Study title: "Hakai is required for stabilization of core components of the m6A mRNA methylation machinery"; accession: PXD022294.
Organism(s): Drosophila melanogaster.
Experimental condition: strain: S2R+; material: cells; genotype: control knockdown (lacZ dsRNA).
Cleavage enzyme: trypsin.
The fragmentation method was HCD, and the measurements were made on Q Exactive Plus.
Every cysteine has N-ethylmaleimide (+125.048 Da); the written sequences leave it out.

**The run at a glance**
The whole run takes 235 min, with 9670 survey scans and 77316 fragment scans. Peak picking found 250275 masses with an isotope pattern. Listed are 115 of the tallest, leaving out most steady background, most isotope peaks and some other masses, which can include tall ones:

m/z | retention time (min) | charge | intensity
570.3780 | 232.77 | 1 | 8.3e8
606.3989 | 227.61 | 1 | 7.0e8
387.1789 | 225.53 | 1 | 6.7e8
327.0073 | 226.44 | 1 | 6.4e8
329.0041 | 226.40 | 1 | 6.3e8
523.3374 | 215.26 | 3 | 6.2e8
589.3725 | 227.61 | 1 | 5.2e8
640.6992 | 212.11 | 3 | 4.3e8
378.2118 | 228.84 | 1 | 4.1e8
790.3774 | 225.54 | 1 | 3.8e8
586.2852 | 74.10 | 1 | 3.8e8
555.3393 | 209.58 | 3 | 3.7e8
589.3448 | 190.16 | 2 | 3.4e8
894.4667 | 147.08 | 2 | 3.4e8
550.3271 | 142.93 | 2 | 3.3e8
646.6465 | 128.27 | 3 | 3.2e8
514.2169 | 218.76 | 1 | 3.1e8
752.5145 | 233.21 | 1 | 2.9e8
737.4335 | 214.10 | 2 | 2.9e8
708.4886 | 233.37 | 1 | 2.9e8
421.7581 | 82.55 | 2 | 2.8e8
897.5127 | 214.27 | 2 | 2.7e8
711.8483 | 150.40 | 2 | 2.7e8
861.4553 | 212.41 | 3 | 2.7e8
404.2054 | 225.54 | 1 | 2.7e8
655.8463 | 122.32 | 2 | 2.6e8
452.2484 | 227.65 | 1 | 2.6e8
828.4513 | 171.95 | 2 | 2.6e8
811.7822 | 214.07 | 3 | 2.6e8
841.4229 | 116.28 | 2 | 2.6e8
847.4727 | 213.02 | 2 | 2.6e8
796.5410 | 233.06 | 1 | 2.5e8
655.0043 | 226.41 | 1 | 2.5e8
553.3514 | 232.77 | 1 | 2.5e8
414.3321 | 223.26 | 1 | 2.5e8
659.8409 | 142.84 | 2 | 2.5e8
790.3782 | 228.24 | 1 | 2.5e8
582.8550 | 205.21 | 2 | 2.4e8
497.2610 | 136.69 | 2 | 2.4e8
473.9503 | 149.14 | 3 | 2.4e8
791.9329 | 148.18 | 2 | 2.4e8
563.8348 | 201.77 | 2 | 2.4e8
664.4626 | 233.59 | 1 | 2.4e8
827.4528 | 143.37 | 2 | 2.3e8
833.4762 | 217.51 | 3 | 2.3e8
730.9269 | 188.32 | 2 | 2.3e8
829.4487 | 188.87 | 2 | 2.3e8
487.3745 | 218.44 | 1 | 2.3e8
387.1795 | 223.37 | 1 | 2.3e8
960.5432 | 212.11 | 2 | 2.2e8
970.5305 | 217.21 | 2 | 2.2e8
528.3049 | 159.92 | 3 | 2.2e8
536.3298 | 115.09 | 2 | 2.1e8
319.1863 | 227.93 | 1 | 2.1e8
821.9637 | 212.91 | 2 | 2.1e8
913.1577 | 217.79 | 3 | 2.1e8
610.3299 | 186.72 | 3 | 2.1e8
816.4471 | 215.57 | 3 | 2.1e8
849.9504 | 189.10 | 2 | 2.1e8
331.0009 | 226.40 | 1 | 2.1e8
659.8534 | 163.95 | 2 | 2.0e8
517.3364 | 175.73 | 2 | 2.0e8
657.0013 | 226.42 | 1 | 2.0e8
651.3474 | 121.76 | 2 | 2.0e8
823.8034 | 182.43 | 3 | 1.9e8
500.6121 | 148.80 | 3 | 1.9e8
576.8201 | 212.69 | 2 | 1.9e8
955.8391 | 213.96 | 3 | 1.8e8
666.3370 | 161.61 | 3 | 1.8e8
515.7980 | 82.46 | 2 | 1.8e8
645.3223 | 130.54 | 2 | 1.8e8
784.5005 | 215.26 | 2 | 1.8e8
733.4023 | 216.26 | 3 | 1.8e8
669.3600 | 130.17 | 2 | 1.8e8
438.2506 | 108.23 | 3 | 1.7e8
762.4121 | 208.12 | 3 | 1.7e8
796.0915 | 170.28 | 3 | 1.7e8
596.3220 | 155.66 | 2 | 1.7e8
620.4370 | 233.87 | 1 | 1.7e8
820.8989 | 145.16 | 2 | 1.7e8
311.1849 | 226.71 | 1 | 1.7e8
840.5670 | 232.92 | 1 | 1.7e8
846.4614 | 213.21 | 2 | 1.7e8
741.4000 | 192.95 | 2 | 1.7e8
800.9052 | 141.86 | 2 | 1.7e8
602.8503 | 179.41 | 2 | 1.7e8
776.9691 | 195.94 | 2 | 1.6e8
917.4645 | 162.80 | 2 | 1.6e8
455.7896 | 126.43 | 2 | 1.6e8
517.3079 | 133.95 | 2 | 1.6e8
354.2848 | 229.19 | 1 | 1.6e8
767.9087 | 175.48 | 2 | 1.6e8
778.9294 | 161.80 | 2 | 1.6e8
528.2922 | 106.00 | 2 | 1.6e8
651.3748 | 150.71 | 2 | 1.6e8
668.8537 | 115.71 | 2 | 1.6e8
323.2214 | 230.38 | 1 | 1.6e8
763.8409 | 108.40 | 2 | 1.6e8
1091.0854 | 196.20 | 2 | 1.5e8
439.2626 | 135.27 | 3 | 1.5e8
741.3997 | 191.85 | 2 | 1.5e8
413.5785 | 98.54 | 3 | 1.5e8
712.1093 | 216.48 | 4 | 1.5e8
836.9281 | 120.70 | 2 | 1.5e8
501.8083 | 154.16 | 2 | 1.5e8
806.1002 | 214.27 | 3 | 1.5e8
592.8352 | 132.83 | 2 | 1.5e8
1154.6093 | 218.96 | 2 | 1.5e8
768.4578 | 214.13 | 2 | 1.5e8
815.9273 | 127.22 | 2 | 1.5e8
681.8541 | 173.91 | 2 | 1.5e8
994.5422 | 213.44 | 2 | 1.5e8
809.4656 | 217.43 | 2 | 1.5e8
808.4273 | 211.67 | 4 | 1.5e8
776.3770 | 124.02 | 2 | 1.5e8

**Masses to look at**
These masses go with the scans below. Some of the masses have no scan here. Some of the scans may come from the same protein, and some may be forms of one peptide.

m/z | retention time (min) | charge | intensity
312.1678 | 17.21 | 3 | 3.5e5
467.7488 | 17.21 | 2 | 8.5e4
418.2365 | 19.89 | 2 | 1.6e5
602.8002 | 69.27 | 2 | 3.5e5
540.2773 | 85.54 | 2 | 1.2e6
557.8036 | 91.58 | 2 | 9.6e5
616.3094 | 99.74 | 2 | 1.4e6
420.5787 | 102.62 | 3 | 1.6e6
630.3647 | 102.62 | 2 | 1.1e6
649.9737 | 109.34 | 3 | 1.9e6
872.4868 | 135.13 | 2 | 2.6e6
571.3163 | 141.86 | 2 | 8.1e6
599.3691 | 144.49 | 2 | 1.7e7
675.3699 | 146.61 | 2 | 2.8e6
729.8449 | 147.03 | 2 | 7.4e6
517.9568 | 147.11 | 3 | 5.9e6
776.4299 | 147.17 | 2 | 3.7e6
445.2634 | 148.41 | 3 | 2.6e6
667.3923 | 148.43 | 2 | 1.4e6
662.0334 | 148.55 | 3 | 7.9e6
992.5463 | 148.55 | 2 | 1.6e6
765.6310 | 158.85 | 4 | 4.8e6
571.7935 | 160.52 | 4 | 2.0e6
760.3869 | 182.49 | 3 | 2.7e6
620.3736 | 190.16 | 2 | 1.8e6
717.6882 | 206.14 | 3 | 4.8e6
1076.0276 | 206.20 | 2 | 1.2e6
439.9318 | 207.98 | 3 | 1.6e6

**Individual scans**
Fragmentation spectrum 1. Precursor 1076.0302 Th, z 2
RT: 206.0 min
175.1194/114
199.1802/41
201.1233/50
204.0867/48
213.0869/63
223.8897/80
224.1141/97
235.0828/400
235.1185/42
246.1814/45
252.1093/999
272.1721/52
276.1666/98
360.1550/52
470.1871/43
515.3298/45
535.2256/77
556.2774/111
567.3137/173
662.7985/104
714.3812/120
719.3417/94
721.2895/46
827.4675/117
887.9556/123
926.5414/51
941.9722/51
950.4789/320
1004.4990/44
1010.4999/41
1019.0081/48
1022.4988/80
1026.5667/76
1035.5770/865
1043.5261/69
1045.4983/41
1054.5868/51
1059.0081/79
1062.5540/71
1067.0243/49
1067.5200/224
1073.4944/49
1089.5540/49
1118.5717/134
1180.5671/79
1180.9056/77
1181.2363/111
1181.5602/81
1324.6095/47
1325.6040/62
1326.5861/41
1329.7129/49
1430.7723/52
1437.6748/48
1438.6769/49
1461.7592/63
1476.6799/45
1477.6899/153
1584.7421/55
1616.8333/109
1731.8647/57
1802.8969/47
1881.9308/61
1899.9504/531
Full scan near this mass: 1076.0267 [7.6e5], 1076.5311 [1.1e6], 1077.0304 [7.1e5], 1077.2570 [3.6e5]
Call: NHPADGETFQQVLFSSFVK (confidence 99%)
Protein: Unconventional myosin ID (Myo31DF, Q23978)
What each peak is:
ion	m/z
b2	252.1093
y17	1899.9504
b2-NH3	235.0828
y17²⁺	950.4789
parent-NH3²⁺	1067.5200
y5	567.3137
y6	714.3812
y7	827.4675
y14	1616.8333
b12²⁺	662.7985
a2	224.1141
b13²⁺	719.3417
b5	535.2256
y17-H2O	1881.9308
y15	1731.8647
b14	1584.7421
y12	1430.7723
y17-NH3²⁺	941.9722
y9	1054.5868
y8	926.5414
y11	1329.7129
parent-H2O²⁺	1067.0243
b13+i	1438.6769
y18²⁺	1019.0081
b13	1437.6748
y16	1802.8969
b7	721.2895
y2	246.1814
int PADGE	470.1871
int HP	235.1185
y18-NH3²⁺	1010.4999

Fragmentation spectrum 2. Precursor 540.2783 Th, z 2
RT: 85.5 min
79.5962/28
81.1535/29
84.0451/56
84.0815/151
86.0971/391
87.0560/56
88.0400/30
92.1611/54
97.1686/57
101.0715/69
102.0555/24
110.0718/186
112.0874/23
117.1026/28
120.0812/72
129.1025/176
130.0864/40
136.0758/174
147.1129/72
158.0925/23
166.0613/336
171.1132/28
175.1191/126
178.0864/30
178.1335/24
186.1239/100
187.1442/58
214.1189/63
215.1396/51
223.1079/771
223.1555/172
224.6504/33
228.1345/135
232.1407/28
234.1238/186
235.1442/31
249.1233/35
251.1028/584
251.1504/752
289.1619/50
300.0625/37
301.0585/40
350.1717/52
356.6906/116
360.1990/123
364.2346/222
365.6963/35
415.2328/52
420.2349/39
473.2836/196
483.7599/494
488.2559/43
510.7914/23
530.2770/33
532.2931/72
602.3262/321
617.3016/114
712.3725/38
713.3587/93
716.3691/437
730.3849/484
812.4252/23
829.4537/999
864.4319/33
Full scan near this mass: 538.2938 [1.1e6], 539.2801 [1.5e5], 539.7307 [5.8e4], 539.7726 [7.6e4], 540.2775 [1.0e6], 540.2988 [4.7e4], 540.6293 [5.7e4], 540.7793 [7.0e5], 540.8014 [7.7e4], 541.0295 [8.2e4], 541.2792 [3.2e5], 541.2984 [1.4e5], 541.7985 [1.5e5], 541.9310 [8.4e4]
Call: SYVQELANR (confidence 99%)
Protein: Unconventional myosin ID (Myo31DF, Q23978)
What each peak is:
ion	m/z
y7	829.4537
a2	223.1079
b2	251.1028
y6	730.3849
imm. L/I	86.0971
y5	602.3262
y4	473.2836
imm. Y	136.0758
int VQ	228.1345
y1	175.1191
y3	360.1990
y6-H2O²⁺	356.6906
y6-NH3	713.3587
imm. Q	101.0715
imm. N	87.0560
imm. E-H2O	84.0451
b3	350.1717
y7²⁺	415.2328
y2	289.1619
y6-H2O	712.3725
y6²⁺	365.6963
imm. E	102.0555
y7-NH3	812.4252
imm. R-NH3	112.0874
y1-NH3	158.0925

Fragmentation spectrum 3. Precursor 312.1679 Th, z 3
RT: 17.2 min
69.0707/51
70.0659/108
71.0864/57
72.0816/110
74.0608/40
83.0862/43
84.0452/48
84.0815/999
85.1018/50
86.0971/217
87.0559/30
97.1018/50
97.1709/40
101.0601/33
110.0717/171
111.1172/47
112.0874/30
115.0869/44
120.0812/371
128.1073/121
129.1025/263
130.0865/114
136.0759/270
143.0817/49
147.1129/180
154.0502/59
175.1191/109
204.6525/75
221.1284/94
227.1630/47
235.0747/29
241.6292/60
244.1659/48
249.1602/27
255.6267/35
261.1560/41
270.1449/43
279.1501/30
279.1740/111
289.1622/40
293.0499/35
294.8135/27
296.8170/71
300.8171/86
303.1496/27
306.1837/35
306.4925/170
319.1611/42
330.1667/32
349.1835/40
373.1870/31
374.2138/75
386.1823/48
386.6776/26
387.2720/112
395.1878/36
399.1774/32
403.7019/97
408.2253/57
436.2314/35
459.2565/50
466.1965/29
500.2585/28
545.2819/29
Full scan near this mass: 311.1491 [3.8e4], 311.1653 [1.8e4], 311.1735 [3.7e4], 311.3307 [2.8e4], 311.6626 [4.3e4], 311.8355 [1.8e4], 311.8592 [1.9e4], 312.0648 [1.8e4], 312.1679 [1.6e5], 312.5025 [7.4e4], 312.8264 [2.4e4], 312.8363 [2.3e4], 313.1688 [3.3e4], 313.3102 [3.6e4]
Call: KFNHFNK (confidence 99%)
Protein: Unconventional myosin ID (Myo31DF, Q23978)
What each peak is:
ion	m/z
imm. K-NH3	84.0815
imm. F	120.0812
y1-H2O	129.1025
y1	147.1129
imm. H	110.0717
parent-NH3³⁺	306.4925
y1-NH3	130.0865
y6²⁺	403.7019
y3	408.2253
b6-NH3²⁺	386.1823
y2	261.1560
y1²⁺	74.0608
y6-NH3²⁺	395.1878
b4-NH3²⁺	255.6267
int FNH	399.1774
y5²⁺	330.1667
b3-NH3	373.1870
imm. N	87.0559
y4	545.2819

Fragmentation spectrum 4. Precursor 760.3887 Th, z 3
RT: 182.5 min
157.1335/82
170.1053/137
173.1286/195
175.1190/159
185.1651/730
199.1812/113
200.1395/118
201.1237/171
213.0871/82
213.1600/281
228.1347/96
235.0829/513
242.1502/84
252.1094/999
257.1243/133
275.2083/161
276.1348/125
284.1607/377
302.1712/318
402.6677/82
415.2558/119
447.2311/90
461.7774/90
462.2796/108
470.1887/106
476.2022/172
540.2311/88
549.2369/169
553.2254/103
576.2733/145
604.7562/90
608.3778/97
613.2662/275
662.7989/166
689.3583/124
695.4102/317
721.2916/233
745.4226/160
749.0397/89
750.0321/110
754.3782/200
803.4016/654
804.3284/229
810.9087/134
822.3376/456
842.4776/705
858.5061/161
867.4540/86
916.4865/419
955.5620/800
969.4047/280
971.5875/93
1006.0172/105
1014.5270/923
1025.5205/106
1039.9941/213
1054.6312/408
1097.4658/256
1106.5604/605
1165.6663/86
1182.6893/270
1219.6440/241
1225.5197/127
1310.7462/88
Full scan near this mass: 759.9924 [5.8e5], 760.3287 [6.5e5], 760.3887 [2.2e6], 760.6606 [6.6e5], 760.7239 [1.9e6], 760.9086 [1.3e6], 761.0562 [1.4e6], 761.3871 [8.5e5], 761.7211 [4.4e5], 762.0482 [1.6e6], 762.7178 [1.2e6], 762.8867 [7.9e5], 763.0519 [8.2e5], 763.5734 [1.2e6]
Compared with scan 1, this peptide measures about 128.10 Da heavier. Shared peaks include that scan's b2, b7 and b12²⁺. Moved by the same mass: scan 1's y5 to 695.4102 (y6 here), y6 to 842.4776 (y7 here), y7 to 955.5620 (y8 here), y8 to 1054.6312 (y9 here), y9 to 1182.6893 (y10 here).
Call: NHPADGETFQQVLFSSFVKK (confidence 99%)
Protein: Unconventional myosin ID (Myo31DF, Q23978)
What each peak is:
ion	m/z
b2	252.1094
y18²⁺	1014.5270
y8	955.5620
int VL-CO	185.1651
y7	842.4776
b2-NH3	235.0829
b8	822.3376
y9	1054.6312
y6	695.4102
int VL	213.1600
b9	969.4047
b11²⁺	613.2662
y10	1182.6893
b10	1097.4658
b7	721.2916
b8-H2O	804.3284
parent-H2O³⁺	754.3782
b9-H2O²⁺	476.2022
b10²⁺	549.2369
b12²⁺	662.7989
y2	275.2083
int QQ	257.1243
b11	1225.5197
int FQ	276.1348
int QV-CO	200.1395
int PADGE	470.1887
y18-NH3²⁺	1006.0172
y5	608.3778
int QV	228.1347
b11-NH3²⁺	604.7562
y11	1310.7462
b10-H2O²⁺	540.2311
y10-NH3	1165.6663
b8-H2O²⁺	402.6677

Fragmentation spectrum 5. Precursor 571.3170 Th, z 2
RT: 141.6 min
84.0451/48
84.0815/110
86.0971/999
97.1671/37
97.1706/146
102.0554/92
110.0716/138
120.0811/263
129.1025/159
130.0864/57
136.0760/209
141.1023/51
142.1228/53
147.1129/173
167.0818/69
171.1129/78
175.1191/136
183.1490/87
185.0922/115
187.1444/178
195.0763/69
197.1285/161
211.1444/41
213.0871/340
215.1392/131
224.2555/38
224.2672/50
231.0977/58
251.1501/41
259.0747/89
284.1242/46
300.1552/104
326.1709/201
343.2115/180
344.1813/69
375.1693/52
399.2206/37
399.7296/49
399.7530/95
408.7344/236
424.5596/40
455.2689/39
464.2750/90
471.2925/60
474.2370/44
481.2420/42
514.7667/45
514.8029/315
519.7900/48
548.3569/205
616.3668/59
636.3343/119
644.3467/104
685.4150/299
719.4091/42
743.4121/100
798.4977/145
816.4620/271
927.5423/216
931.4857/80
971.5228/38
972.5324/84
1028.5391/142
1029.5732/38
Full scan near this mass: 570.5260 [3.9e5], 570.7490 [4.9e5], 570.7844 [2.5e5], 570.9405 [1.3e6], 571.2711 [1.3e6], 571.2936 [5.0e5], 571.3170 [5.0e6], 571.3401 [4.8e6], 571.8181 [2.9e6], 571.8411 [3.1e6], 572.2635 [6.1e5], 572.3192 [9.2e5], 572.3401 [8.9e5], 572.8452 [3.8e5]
Call: IGEVVGIVCK (confidence 99%)
Protein: Unconventional myosin ID (Myo31DF, Q23978)
What each peak is:
ion	m/z
imm. L/I	86.0971
y1	147.1129
y1-H2O	129.1025
y9	1028.5391
imm. K-NH3	84.0815
y5	644.3467
b3	300.1552
y6	743.4121
imm. E	102.0554
b2	171.1129
y1-NH3	130.0864
y2	375.1693
imm. E-H2O	84.0451
y3	474.2370
y8	971.5228
b4	399.2206
Further peaks fit a co-eluting peptide: ITELHFLLR (2+), giving y1 175.1191, b2 215.1392, b3 344.1813, y4 548.3569, y5 685.4150, y6 798.4977, y7 927.5423

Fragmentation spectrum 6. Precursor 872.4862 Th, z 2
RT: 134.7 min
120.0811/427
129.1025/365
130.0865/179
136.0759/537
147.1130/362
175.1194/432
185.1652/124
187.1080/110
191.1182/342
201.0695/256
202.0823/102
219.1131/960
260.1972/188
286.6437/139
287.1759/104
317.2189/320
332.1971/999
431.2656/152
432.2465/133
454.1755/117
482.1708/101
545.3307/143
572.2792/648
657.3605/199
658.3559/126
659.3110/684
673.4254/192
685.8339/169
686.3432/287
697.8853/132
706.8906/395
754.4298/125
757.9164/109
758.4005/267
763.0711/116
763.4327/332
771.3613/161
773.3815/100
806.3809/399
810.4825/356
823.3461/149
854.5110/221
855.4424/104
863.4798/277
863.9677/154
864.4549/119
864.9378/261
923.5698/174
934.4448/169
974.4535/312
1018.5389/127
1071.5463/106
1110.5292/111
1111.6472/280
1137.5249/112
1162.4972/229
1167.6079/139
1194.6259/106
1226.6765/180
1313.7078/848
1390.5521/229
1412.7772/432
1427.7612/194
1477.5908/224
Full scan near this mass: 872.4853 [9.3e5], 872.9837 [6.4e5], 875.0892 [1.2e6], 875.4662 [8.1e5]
Call: AFIVSDSTIHKLDGIK (confidence 99%)
Protein: Unconventional myosin ID (Myo31DF, Q23978)
What each peak is:
ion	m/z
b3	332.1971
b2	219.1131
y12	1313.7078
y13	1412.7772
imm. F	120.0811
y13²⁺	706.8906
y1-H2O	129.1025
y1	147.1130
y7	810.4825
a2	191.1182
y14²⁺	763.4327
y3	317.2189
y10	1111.6472
parent-H2O²⁺	863.4798
y12²⁺	657.3605
b13	1427.7612
y6	673.4254
y2	260.1972
y11	1226.6765
y1-NH3	130.0865
y8	923.5698
parent-NH3²⁺	863.9677
b4	431.2656
y5	545.3307
y4	432.2465
y13-H2O²⁺	697.8853
y14-H2O²⁺	754.4298
int VS	187.1080
b10	1071.5463
Further peaks fit a co-eluting peptide: LRDDSVSSNYSCCQFSPNGER (3+), giving y1 175.1194, y5 572.2792, y6 659.3110, b6 686.3432, b7 773.3815, y7 806.3809, y8 934.4448, b9 974.4535, b10 1137.5249, y9 1162.4972, y10 1390.5521, y11 1477.5908

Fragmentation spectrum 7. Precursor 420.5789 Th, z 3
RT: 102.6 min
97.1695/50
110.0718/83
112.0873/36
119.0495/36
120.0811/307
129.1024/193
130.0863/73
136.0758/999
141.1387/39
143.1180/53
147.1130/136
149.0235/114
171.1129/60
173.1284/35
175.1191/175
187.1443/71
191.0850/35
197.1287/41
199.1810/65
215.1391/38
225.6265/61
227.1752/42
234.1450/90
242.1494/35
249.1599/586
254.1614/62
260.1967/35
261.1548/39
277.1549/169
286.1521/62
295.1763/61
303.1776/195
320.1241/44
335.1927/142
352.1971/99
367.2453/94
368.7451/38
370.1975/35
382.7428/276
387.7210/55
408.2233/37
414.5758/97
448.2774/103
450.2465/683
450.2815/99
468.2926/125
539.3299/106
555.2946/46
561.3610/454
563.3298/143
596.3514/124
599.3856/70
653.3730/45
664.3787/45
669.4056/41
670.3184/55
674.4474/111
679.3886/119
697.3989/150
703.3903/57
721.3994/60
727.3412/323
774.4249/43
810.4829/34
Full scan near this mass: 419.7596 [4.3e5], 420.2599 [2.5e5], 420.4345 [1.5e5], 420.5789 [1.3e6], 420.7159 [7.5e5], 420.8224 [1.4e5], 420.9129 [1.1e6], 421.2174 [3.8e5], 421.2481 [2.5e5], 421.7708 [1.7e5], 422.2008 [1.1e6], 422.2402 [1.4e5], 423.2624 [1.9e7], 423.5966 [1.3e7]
Call: RPLTAGTLFQR (confidence 99%)
Protein: Unconventional myosin ID (Myo31DF, Q23978)
What each peak is:
ion	m/z
y3	450.2465
imm. F	120.0811
y2	303.1776
y1	175.1191
b7	697.3989
y4	563.3298
b4	468.2926
b6	596.3514
b7-H2O	679.3886
b5	539.3299
b4-H2O	450.2815
y6-H2O²⁺	352.1971
parent-H2O³⁺	414.5758
b3	367.2453
y2-NH3	286.1521
b2	254.1614
y3²⁺	225.6265
y6	721.3994
y6-H2O	703.3903
y7-H2O²⁺	387.7210
y5	664.3787
y7-H2O	774.4249
a7	669.4056
imm. R-NH3	112.0873
b8	810.4829

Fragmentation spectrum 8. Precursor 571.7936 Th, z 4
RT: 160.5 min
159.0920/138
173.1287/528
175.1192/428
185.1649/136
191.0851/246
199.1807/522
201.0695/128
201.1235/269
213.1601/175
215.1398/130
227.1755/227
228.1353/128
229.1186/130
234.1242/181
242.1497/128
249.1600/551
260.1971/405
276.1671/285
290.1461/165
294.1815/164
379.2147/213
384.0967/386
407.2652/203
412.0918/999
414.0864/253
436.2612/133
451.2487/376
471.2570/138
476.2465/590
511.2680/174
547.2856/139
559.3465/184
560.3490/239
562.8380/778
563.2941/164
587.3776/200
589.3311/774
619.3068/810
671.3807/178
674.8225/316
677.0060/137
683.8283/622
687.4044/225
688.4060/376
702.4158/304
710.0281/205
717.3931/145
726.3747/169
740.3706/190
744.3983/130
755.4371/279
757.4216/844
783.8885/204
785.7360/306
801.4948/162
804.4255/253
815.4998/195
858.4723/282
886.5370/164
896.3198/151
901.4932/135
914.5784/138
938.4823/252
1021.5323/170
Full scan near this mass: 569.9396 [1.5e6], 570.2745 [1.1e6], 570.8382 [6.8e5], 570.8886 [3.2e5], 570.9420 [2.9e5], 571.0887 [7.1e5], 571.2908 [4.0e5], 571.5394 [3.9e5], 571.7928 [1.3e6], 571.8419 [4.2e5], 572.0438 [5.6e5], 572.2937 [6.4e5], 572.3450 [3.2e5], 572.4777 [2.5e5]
Call: NKDLVFSLESEYTPLKEDR selected as M+1 (confidence 99%)
Protein: Unconventional myosin ID (Myo31DF, Q23978)
What each peak is:
ion	m/z
y6	757.4216
y10²⁺	619.3068
y11²⁺	683.8283
y1	175.1192
y11-H2O²⁺	674.8225
y7	858.4723
b7	804.4255
y6²⁺	379.2147
y13²⁺	783.8885
y12²⁺	740.3706
y8²⁺	511.2680
y8	1021.5323
y2	290.1461
b6	717.3931
y4	547.2856
b4	471.2570

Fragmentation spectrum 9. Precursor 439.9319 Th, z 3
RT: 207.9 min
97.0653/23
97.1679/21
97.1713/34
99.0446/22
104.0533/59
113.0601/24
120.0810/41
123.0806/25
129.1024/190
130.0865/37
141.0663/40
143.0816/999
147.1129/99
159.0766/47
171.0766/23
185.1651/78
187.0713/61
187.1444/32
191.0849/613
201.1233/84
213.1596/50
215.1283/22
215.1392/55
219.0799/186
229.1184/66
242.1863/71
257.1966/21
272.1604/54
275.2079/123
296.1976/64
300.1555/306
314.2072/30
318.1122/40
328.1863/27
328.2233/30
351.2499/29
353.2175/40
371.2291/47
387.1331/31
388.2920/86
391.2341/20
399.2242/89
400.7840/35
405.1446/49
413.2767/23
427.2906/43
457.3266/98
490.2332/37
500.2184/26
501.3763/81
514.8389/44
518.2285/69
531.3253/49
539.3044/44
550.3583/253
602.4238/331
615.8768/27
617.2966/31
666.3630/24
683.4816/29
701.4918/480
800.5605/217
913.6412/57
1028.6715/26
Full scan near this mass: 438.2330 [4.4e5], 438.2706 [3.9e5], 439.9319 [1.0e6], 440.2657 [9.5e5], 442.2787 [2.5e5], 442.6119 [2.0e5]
Call: SMADLVVTLLKK (confidence 99%)
Protein: Unconventional myosin ID (Myo31DF, Q23978)
What each peak is:
ion	m/z
a2	191.0849
y6	701.4918
y5	602.4238
int ADL	300.1555
y10²⁺	550.3583
y7	800.5605
y1-H2O	129.1024
b2	219.0799
y2	275.2079
y1	147.1129
y8²⁺	457.3266
int ADLV	399.2242
y3	388.2920
int VT	201.1233
y4	501.3763
int LV-CO	185.1651
int LK	242.1863
b5	518.2285
int DL	229.1184
int VTL-H2O	296.1976
int AD	187.0713
imm. M	104.0533
y8	913.6412
int TL	215.1392
int LV	213.1596
b4	405.1446
int AD-CO	159.0766
y9²⁺	514.8389
int VTLL	427.2906
int MAD	318.1122
y1-NH3	130.0865
a5	490.2332
y7²⁺	400.7840
int TL-CO	187.1444
b4-H2O	387.1331
b6	617.2966
int VTL	314.2072
int TLL	328.2233
y6-H2O	683.4816
y6²⁺	351.2499
int DLV	328.1863
y11²⁺	615.8768
b5-H2O	500.2184
y9	1028.6715
int LVVT	413.2767
y2-H2O	257.1966

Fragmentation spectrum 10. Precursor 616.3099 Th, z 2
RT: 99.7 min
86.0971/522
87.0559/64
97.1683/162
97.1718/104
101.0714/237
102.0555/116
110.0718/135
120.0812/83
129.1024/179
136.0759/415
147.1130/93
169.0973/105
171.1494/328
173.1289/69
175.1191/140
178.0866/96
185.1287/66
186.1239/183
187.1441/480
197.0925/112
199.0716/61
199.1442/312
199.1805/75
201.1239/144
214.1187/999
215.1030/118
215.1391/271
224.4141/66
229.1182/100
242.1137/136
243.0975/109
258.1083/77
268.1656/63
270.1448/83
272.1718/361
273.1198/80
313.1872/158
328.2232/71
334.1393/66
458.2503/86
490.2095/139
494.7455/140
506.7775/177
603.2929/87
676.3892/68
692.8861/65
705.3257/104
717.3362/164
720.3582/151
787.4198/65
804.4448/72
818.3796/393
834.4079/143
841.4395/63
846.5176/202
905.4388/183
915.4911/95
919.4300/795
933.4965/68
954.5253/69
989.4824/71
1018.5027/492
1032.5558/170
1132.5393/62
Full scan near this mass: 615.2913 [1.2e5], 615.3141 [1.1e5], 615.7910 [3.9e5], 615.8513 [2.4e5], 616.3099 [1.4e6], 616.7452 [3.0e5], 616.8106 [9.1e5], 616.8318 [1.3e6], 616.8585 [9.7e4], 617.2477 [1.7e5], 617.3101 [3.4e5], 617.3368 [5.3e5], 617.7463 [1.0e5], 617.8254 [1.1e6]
Call: VNVTTNISCR (confidence 99%)
Protein: Unconventional myosin ID (Myo31DF, Q23978)
What each peak is:
ion	m/z
b2	214.1187
y7	919.4300
imm. L/I	86.0971
y8	1018.5027
y6	818.3796
a2	186.1239
y5	717.3362
b3	313.1872
y1	175.1191
y3	490.2095
b2-NH3	197.0925
y4	603.2929
imm. N	87.0559
y9	1132.5393
Further peaks fit a co-eluting peptide: TIIANPM(ox)DTLK (2+), giving y1 147.1130, b2 215.1391, b3 328.2232, y6 720.3582, y7 834.4079, y8 905.4388

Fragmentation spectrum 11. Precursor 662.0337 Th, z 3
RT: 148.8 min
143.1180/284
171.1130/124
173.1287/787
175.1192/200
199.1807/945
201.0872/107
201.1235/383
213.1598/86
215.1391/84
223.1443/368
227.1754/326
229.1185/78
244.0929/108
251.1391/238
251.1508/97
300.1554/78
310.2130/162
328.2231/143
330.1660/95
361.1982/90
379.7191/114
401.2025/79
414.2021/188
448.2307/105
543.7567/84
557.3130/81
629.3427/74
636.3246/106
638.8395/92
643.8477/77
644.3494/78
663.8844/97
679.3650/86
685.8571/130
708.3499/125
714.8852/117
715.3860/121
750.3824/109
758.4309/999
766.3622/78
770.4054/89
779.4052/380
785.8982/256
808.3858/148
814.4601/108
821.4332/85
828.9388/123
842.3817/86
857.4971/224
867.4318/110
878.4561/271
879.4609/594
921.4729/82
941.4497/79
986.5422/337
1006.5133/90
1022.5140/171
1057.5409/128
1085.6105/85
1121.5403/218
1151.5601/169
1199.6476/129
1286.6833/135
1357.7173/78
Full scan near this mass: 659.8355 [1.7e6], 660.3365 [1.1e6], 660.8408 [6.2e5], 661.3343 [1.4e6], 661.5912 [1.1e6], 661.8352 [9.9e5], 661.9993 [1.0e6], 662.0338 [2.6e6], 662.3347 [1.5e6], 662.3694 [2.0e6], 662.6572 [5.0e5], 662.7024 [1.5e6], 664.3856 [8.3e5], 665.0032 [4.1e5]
Call: IITVEAASNVEVPNFRPK (confidence 99%)
Protein: Unconventional myosin ID (Myo31DF, Q23978)
What each peak is:
ion	m/z
y6	758.4309
a2	199.1807
y16²⁺	879.4609
y14²⁺	779.4052
y8	986.5422
b2	227.1754
y7	857.4971
b3-H2O	310.2130
b3	328.2231
y11	1286.6833
y10	1199.6476
y15²⁺	828.9388
y13²⁺+i	715.3860
y13²⁺	714.8852
y6²⁺	379.7191
int EA	201.0872
int TVE	330.1660
y14-H2O²⁺	770.4054
y12²⁺	679.3650
y9	1085.6105
int IT	215.1391
int TVEA	401.2025
int VEA	300.1554
y5-NH3	644.3494
y12	1357.7173
int VE	229.1185
y11²⁺	643.8477
Further peaks fit a co-eluting peptide: SIDQGLM(ox)LSWR (2+), giving y1 175.1192, b2 201.1235, y2 361.1982, y3 448.2307, y5 708.3499, y6 821.4332, y7 878.4561, y8 1006.5133, y9 1121.5403

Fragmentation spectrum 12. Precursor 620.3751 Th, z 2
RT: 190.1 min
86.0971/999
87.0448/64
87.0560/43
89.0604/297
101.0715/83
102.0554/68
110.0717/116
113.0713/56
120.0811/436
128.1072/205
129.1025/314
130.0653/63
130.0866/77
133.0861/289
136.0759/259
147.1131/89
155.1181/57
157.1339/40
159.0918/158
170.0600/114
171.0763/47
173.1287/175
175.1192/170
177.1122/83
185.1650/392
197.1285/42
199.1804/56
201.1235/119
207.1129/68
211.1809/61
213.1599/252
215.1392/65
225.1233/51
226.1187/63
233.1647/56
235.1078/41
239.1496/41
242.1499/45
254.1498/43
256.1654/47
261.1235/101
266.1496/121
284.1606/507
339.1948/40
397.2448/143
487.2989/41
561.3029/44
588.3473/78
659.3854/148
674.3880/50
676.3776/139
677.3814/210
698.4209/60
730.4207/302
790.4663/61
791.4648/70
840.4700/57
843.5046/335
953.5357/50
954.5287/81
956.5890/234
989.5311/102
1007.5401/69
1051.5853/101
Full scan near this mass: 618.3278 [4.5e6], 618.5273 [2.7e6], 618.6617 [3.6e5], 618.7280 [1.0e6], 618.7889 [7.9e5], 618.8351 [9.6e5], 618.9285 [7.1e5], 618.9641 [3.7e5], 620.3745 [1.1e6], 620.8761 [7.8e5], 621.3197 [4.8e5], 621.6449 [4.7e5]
Call: (ac)-LQIIAATALAGR (confidence 85%)
Protein: Unconventional myosin ID (Myo31DF, Q23978)
What each peak is:
ion	m/z
imm. L/I	86.0971
b2	284.1606
y9	843.5046
y8	730.4207
y10	956.5890
a1	128.1072
y1	175.1192
y7	659.3854
b3	397.2448
b2-H2O	266.1496
imm. Q	101.0715
y6	588.3473
a2	256.1654
int LAG	242.1499
y5	487.2989

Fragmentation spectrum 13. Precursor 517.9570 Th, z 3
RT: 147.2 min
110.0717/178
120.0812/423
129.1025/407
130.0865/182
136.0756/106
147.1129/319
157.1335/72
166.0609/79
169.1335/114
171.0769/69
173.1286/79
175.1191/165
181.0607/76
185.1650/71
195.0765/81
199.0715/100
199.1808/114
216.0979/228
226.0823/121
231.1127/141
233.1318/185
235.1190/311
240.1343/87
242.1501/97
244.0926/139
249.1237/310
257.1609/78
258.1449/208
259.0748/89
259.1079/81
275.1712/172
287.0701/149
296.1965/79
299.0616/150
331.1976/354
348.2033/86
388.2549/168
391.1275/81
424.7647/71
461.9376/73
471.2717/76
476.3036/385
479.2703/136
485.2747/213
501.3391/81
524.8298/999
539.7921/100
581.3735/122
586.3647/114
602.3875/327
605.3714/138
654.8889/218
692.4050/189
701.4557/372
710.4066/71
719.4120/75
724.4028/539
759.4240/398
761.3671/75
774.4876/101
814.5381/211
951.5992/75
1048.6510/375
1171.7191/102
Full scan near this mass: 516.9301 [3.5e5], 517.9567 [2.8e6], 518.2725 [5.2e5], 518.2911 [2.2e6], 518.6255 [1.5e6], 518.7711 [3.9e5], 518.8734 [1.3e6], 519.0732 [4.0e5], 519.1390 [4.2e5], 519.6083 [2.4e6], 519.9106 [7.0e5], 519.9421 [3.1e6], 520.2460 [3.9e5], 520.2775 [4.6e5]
Call: NEM(ox)IPHIVTLLQK (confidence 99%)
Protein: Unconventional myosin ID (Myo31DF, Q23978)
What each peak is:
ion	m/z
y9²⁺	524.8298
y1-H2O	129.1025
y8²⁺	476.3036
y9	1048.6510
y6	701.4557
y5	602.3875
y1	147.1129
int PH	235.1190
a2	216.0979
y11²⁺	654.8889
y7	814.5381
y2-NH3	258.1449
y1-NH3	130.0865
imm. H	110.0717
y2	275.1712
y3	388.2549
b2	244.0926
y10²⁺	581.3735
b2-H2O	226.0823
int LQ	242.1501
int IPH	348.2033
b3	391.1275
y4	501.3391
y2-H2O	257.1609
y8	951.5992
y12²⁺	719.4120
y12-H2O²⁺	710.4066

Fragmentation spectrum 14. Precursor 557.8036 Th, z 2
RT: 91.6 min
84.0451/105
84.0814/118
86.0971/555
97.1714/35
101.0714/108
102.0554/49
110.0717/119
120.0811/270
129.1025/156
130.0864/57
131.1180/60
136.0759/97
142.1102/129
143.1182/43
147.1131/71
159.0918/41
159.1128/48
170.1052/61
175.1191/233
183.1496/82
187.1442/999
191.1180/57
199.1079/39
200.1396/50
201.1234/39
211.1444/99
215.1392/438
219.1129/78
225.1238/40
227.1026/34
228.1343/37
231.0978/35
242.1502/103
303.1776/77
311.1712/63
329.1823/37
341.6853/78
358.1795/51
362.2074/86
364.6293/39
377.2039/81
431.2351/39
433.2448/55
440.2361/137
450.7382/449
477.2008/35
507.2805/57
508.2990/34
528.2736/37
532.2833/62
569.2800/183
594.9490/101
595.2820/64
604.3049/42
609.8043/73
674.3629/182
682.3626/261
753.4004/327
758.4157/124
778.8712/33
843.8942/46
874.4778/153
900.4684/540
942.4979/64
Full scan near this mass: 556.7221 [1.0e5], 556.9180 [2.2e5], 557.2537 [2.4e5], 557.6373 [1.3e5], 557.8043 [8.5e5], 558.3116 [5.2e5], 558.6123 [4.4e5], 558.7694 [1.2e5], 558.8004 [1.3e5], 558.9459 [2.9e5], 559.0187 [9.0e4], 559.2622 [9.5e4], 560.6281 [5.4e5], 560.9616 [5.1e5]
Call: TLFALEHQR (confidence 99%)
Protein: Unconventional myosin ID (Myo31DF, Q23978)
What each peak is:
ion	m/z
a2	187.1442
imm. L/I	86.0971
y7	900.4684
y7²⁺	450.7382
b2	215.1392
y6	753.4004
imm. F	120.0811
y5	682.3626
y1	175.1191
y4	569.2800
y3	440.2361
imm. H	110.0717
imm. Q	101.0714
imm. E-H2O	84.0451
b3	362.2074
y6²⁺	377.2039
y5²⁺	341.6853
int FA	219.1129
y2	303.1776
y8²⁺	507.2805
int FA-CO	191.1180
b4	433.2448
imm. E	102.0554

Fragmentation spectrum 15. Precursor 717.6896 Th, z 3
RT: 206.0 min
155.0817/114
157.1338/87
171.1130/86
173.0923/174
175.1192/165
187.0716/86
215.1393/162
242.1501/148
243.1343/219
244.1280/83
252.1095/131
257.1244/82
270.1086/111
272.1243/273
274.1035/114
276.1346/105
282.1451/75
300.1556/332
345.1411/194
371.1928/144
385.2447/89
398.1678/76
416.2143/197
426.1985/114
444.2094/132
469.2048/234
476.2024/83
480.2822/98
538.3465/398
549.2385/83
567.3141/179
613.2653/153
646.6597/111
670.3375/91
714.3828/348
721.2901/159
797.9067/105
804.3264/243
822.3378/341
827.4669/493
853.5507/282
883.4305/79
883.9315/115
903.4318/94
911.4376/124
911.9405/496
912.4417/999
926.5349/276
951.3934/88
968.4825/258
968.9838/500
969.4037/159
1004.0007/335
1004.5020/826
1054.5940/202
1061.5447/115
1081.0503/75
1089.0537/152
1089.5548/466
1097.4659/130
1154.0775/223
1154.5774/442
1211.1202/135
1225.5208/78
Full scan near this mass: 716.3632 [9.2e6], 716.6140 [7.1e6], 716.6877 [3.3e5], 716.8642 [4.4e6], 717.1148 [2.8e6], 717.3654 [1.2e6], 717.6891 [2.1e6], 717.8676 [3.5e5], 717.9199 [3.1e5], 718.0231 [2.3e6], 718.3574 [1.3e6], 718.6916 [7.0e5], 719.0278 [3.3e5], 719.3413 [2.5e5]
Same neutral mass as scan 1, in a different charge state and at about the same time. Shared peaks include scan 1's b2, b7, y5, y6, y7, y8 and y9.
Call: NHPADGETFQQVLFSSFVK (confidence 99%)
Protein: Unconventional myosin ID (Myo31DF, Q23978)
What each peak is:
ion	m/z
y7	827.4669
y6	714.3828
b8	822.3378
y8	926.5349
b8-H2O	804.3264
int FSSF	469.2048
y9	1054.5940
y5	567.3141
b9	969.4037
b7	721.2901
b11²⁺	613.2653
b2	252.1095
b10	1097.4659
y4	480.2822
b9-H2O	951.3934
b9-H2O²⁺	476.2024
b10²⁺	549.2385
b11	1225.5208

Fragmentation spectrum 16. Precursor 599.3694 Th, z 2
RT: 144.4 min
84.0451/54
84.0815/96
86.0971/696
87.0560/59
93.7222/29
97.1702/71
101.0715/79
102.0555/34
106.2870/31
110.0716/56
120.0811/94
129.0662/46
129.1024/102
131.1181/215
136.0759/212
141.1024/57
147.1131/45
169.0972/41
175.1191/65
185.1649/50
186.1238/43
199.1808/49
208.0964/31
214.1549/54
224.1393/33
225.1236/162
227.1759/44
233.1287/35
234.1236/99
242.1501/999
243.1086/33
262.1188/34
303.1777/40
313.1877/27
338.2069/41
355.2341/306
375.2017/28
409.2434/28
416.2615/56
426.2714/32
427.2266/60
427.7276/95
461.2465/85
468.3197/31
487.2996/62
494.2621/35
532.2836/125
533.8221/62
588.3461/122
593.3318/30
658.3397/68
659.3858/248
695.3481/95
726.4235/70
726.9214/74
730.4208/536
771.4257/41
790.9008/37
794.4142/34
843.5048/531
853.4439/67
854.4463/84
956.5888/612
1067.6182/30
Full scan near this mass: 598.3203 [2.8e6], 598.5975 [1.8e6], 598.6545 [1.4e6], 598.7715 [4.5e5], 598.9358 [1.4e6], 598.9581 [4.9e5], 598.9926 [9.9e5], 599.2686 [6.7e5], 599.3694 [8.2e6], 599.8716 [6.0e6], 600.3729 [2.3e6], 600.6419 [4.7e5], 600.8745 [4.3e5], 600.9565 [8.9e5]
Against scan 12, this peptide measures about 42.01 Da lighter. Shared peaks include scan 12's y1, y5, y6, y7, y8, y9 and y10. Shifted by that mass: scan 12's b2 to 242.1501, b3 to 355.2341.
Call: LQIIAATALAGR (confidence 99%)
Protein: Unconventional myosin ID (Myo31DF, Q23978)
What each peak is:
ion	m/z
b2	242.1501
imm. L/I	86.0971
y10	956.5888
y8	730.4208
y9	843.5048
b3	355.2341
y7	659.3858
b2-NH3	225.1236
y6	588.3461
imm. Q	101.0715
y1	175.1191
y5	487.2996
y11-H2O²⁺	533.8221
y4	416.2615
imm. Q-NH3	84.0451
a2	214.1549
int II-CO	199.1808
int AG	129.0662
int II	227.1759
b3-NH3	338.2069
y3	303.1777
b2-H2O	224.1393
int QIIA	426.2714
b4	468.3197
y11-NH3	1067.6182
int ALAG	313.1877
Further peaks fit a co-eluting peptide: SAIKEEIPAPYVFAEK (3+), giving y1 147.1131, y4 494.2621, y5 593.3318, b6 658.3397, b7 771.4257, y7 853.4439

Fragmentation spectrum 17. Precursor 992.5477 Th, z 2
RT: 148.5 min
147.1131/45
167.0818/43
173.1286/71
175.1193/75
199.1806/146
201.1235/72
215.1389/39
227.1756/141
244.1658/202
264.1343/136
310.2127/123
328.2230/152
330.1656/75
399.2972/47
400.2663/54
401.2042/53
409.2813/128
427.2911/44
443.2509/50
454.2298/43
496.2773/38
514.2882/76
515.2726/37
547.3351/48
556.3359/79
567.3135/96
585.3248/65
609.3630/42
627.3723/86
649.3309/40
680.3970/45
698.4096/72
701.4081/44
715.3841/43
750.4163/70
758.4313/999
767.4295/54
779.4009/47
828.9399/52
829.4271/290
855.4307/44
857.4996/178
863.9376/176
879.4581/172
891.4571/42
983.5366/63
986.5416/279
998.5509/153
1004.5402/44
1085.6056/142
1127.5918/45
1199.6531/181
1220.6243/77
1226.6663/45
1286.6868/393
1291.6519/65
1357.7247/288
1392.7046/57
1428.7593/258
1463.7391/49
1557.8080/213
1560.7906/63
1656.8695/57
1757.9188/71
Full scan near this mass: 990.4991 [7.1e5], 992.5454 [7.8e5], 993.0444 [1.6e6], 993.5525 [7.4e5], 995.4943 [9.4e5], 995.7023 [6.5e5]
The same neutral mass as scan 11, in a different charge state and at about the same time. The peaks in common include that scan's y8, y9, y10, y11, y12, y14²⁺, y15²⁺ and y16²⁺.
Call: IITVEAASNVEVPNFRPK (confidence 99%)
Protein: Unconventional myosin ID (Myo31DF, Q23978)
What each peak is:
ion	m/z
y6	758.4313
y11	1286.6868
y12	1357.7247
y8	986.5416
y13	1428.7593
y14	1557.8080
y2	244.1658
y10	1199.6531
y7	857.4996
y16²⁺	879.4581
b10	998.5509
b3	328.2230
a2	199.1806
y9	1085.6056
b2	227.1756
b4-H2O	409.2813
b3-H2O	310.2127
b6	627.3723
b5	556.3359
int TVE	330.1656
int TV	201.1235
b7	698.4096
y16	1757.9188
int TV-CO	173.1286
parent-H2O²⁺	983.5366
y15	1656.8695
y3	400.2663
b8-H2O	767.4295
int TVEA	401.2042
y15²⁺	828.9399
int ITVE	443.2509
y4	547.3351
a4	399.2972
y14²⁺	779.4009
b11	1127.5918
b12	1226.6663
y1	147.1131
b7-H2O	680.3970
b4	427.2911
b6-H2O	609.3630
int IT	215.1389
int PNFR	515.2726

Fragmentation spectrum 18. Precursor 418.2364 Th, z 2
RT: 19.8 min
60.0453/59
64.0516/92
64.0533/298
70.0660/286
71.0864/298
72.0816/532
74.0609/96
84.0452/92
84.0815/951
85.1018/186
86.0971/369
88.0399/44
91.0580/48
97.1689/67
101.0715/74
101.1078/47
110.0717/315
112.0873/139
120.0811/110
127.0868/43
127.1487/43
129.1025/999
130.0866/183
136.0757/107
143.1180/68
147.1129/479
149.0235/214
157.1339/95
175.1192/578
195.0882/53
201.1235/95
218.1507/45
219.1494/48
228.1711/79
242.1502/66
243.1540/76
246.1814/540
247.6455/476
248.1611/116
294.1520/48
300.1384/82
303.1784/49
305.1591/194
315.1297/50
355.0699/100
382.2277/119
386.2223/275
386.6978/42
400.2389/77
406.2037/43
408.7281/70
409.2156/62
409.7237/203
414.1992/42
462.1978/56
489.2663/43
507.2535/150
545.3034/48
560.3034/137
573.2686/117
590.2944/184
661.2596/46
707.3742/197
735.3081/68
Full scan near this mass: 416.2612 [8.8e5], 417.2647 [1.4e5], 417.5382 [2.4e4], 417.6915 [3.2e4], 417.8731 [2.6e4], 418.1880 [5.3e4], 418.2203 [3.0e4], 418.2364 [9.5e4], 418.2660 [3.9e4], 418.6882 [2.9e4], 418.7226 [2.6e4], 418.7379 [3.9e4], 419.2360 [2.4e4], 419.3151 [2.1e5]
Call: KFAQDVK (confidence 99%)
Protein: Unconventional myosin ID (Myo31DF, Q23978)
What each peak is:
ion	m/z
y1-H2O	129.1025
imm. K-NH3	84.0815
y2	246.1814
imm. V	72.0816
y1	147.1129
parent-NH3²⁺	409.7237
y6	707.3742
b5	590.2944
y1-NH3	130.0866
y5	560.3034
b5-NH3	573.2686
imm. F	120.0811
imm. Q-NH3	84.0452
y2-H2O	228.1711
imm. Q	101.0715
int FAQD	462.1978
int AQD	315.1297
a1	101.1078
imm. D	88.0399
y4	489.2663
int AQDV	414.1992

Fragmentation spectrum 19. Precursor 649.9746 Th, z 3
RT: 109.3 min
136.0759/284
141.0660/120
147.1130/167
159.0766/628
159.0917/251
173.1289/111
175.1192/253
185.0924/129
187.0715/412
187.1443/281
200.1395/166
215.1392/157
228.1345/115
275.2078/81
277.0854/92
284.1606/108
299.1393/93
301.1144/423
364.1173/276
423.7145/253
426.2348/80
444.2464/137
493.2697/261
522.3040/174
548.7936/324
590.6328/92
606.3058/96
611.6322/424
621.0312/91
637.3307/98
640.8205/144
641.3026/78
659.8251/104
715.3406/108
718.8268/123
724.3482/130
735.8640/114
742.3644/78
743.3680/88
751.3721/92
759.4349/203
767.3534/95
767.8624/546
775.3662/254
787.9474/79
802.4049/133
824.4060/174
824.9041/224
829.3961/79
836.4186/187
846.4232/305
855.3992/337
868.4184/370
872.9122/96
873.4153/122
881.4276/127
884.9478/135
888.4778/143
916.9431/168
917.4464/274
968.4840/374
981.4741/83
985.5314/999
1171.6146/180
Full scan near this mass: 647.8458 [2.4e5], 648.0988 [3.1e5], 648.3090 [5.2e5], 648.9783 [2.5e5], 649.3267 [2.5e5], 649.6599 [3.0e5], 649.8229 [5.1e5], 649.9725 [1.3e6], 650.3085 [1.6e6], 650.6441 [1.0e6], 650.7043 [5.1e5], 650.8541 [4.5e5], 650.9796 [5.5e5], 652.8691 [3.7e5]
Call: DANLSEM(ox)WPEGAQDIKK (confidence 99%)
Protein: Unconventional myosin ID (Myo31DF, Q23978)
What each peak is:
ion	m/z
y9	985.5314
a2	159.0766
y13²⁺	767.8624
y16³⁺	611.6322
b3	301.1144
b2	187.0715
int SEM(ox)	364.1173
y16²⁺+i	917.4464
y9²⁺	493.2697
imm. W	159.0917
y14²⁺+i	824.9041
y7	759.4349
y10	1171.6146
y14²⁺	824.4060
y16²⁺	916.9431
y1	147.1130
int NL-CO	200.1395
y8	888.4778
y16-CH4SO²⁺	884.9478
y12²⁺	724.3482
y15²⁺	881.4276
y15-NH3²⁺+i	873.4153
int NL	228.1345
y13-CH4SO²⁺	735.8640
y12-H2O²⁺	715.3406
y11²⁺	659.8251
y15-NH3²⁺	872.9122
int EM(ox)	277.0854
y2	275.2078

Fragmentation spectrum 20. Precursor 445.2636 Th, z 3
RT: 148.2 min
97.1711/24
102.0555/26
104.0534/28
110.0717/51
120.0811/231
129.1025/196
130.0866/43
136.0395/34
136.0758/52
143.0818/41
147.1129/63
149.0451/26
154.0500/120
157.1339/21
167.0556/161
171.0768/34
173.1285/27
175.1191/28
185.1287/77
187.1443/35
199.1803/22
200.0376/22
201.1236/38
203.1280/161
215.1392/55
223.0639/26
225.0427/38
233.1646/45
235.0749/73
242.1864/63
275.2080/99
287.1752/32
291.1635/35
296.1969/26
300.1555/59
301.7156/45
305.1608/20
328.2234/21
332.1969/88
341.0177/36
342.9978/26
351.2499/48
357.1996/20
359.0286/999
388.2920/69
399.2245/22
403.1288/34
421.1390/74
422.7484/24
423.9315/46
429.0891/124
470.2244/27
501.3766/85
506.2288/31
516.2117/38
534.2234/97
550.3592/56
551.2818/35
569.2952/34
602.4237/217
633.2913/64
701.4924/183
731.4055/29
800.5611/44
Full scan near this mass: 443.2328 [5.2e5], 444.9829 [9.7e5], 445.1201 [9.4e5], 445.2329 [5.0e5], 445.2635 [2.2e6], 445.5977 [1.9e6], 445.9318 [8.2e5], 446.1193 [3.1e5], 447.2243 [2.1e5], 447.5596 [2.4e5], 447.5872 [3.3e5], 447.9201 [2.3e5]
Against scan 9, this peptide measures about 16.00 Da heavier. The peaks in common include that scan's y2, y3, y4, y5, y6, y6²⁺, y7 and y10²⁺. Moved by the same mass: that scan's b2 to 235.0749, b4 to 421.1390, b5 to 534.2234, b6 to 633.2913.
Call: SM(ox)ADLVVTLLKK (confidence 99%)
Protein: Unconventional myosin ID (Myo31DF, Q23978)
What each peak is:
ion	m/z
y5	602.4237
y1-H2O	129.1025
y6	701.4924
y2	275.2080
b5	534.2234
y4	501.3766
b4	421.1390
b2	235.0749
y3	388.2920
b6	633.2913
y1	147.1129
int ADL	300.1555
y10²⁺	550.3592
y6²⁺	351.2499
parent-CH4SO³⁺	423.9315
y5²⁺	301.7156
y7	800.5611
y1-NH3	130.0866
b5-H2O	516.2117
b4-H2O	403.1288
b6-CH4SO	569.2952
b2-CH4SO	171.0768
a5	506.2288
imm. M	104.0534
b5-CH4SO	470.2244
int ADLV	399.2245
int TLL	328.2234

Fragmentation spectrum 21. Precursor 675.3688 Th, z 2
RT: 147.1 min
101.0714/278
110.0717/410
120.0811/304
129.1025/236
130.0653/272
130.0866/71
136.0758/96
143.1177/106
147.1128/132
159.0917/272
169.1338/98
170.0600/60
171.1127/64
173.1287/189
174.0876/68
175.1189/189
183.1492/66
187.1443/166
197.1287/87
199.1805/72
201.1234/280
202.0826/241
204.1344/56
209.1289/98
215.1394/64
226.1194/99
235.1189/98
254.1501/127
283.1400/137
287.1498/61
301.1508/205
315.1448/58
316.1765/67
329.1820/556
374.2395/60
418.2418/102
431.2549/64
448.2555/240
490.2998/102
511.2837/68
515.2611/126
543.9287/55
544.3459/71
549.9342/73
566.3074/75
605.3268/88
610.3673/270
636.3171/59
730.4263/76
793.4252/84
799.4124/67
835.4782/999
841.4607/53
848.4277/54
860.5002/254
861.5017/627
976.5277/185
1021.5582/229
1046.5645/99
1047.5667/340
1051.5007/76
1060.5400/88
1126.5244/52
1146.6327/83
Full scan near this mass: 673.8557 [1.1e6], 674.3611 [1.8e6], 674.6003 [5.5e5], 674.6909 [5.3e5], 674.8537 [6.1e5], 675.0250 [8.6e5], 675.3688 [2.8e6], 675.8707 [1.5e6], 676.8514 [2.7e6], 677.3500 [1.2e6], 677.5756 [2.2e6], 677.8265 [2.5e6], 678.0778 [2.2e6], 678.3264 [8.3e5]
Call: SIQWPQPPLAGR (confidence 99%)
Protein: Unconventional myosin ID (Myo31DF, Q23978)
What each peak is:
ion	m/z
y8	835.4782
b3	329.1820
b9	1047.5667
b2	201.1234
imm. Q	101.0714
imm. W	159.0917
y6	610.3673
y9	1021.5582
a2	173.1287
y1	175.1189
b4	515.2611
y8²⁺	418.2418
y9²⁺	511.2837

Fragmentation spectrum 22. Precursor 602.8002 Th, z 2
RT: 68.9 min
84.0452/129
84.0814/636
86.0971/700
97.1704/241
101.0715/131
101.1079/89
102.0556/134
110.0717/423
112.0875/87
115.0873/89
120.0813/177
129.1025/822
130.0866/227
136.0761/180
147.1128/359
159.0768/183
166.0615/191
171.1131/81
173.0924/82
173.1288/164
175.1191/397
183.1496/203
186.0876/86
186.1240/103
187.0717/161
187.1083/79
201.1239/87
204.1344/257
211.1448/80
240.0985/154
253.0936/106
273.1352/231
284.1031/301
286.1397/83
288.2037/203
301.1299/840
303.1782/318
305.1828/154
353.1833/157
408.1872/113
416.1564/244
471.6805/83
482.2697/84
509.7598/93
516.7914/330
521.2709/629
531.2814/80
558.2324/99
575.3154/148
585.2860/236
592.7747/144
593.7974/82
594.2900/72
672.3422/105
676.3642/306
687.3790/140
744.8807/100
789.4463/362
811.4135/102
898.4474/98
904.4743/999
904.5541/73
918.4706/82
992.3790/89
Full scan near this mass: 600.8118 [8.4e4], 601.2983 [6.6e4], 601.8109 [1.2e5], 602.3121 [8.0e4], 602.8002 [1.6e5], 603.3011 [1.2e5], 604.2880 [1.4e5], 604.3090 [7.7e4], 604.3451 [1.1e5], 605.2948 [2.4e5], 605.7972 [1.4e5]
Call: YHDLTGTELR (confidence 99%)
Protein: Unconventional myosin ID (Myo31DF, Q23978)
What each peak is:
ion	m/z
y8	904.4743
b2	301.1299
imm. L/I	86.0971
y9²⁺	521.2709
imm. H	110.0717
y1	175.1191
y7	789.4463
y6	676.3642
b3	416.1564
a2	273.1352
y2	288.2037
int TG	159.0768
imm. Y	136.0761
y5	575.3154
imm. E	102.0556
imm. E-H2O	84.0452
int HD	253.0936
imm. R-NH3	112.0875
parent-H2O²⁺	593.7974
parent-NH3²⁺	594.2900

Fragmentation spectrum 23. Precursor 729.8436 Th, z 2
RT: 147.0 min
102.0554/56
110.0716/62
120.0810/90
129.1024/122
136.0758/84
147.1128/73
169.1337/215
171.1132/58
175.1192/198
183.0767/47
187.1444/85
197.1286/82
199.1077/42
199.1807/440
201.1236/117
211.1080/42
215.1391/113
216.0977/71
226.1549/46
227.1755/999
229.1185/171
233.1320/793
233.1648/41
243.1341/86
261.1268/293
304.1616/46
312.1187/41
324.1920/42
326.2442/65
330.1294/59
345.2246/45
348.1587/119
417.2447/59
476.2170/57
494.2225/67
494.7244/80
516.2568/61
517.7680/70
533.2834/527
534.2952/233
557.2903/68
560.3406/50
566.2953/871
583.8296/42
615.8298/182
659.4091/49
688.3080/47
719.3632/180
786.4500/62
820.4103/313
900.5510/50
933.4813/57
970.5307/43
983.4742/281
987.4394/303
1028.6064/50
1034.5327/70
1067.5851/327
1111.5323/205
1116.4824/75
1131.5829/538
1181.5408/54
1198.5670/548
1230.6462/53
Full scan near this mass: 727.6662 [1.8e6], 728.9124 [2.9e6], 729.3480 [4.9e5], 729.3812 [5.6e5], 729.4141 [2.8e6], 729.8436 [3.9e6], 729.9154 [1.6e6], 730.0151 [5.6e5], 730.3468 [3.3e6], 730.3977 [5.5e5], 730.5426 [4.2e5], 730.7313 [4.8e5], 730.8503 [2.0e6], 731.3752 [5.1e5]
Call: M(ox)ISQYTWPNFR (confidence 99%)
Protein: Unconventional myosin ID (Myo31DF, Q23978)
What each peak is:
ion	m/z
a2	233.1320
y9	1198.5670
y4	533.2834
y6	820.4103
b2	261.1268
y7	983.4742
y8	1111.5323
y1	175.1192
y5	719.3632
b3	348.1587
imm. F	120.0810
imm. Y	136.0758
b2-CH4SO	197.1286
y4-NH3	516.2568
b4	476.2170
y9-NH3	1181.5408
Further peaks fit a co-eluting peptide: LLVPTM(ox)QQLLER (2+), giving b2 227.1755, y2 304.1616, b3 326.2442, y3 417.2447, y6 786.4500, y7 933.4813, y8 1034.5327, y9 1131.5829, y10 1230.6462

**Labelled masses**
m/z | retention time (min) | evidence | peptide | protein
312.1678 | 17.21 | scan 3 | KFNHFNK | Myo31DF
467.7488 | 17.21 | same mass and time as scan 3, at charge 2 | KFNHFNK | Myo31DF
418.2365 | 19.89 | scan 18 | KFAQDVK | Myo31DF
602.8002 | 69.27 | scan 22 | YHDLTGTELR | Myo31DF
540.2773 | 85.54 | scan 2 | SYVQELANR | Myo31DF
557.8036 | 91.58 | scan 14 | TLFALEHQR | Myo31DF
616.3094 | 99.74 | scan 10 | VNVTTNISCR | Myo31DF
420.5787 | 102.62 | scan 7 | RPLTAGTLFQR | Myo31DF
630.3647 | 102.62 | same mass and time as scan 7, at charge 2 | RPLTAGTLFQR | Myo31DF
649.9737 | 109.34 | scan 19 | DANLSEM(ox)WPEGAQDIKK | Myo31DF
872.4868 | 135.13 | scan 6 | AFIVSDSTIHKLDGIK | Myo31DF
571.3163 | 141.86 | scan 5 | IGEVVGIVCK | Myo31DF
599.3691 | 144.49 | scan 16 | LQIIAATALAGR | Myo31DF
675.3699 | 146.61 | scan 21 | SIQWPQPPLAGR | Myo31DF
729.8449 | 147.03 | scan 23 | M(ox)ISQYTWPNFR | Myo31DF
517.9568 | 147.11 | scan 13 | NEM(ox)IPHIVTLLQK | Myo31DF
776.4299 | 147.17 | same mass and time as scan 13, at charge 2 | NEM(ox)IPHIVTLLQK | Myo31DF
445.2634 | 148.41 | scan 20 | SM(ox)ADLVVTLLKK | Myo31DF
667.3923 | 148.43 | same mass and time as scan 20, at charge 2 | SM(ox)ADLVVTLLKK | Myo31DF
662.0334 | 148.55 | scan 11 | IITVEAASNVEVPNFRPK | Myo31DF
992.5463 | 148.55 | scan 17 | IITVEAASNVEVPNFRPK | Myo31DF
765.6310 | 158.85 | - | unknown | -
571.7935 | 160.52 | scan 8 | NKDLVFSLESEYTPLKEDR selected as M+1 | Myo31DF
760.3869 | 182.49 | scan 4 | NHPADGETFQQVLFSSFVKK | Myo31DF
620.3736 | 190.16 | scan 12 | (ac)-LQIIAATALAGR | Myo31DF
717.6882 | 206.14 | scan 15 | NHPADGETFQQVLFSSFVK | Myo31DF
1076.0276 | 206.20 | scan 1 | NHPADGETFQQVLFSSFVK | Myo31DF
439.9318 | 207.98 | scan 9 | SMADLVVTLLKK | Myo31DF

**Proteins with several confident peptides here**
- Scans 1, 2, 3, 4, 5, 6, 7, 8, 9, 10, 11, 12, 13, 14, 15, 16, 17, 18, 19, 20, 21, 22 and 23: 19 peptides of Unconventional myosin ID (Myo31DF, Q23978). These scans cover residues 535-551, 555-577, 636-646, 662-668, 681-702, 733-741, 754-765, 797-808, 844-869, 874-889, 924-952, 954-973 and 980-997 of its 1011 residues.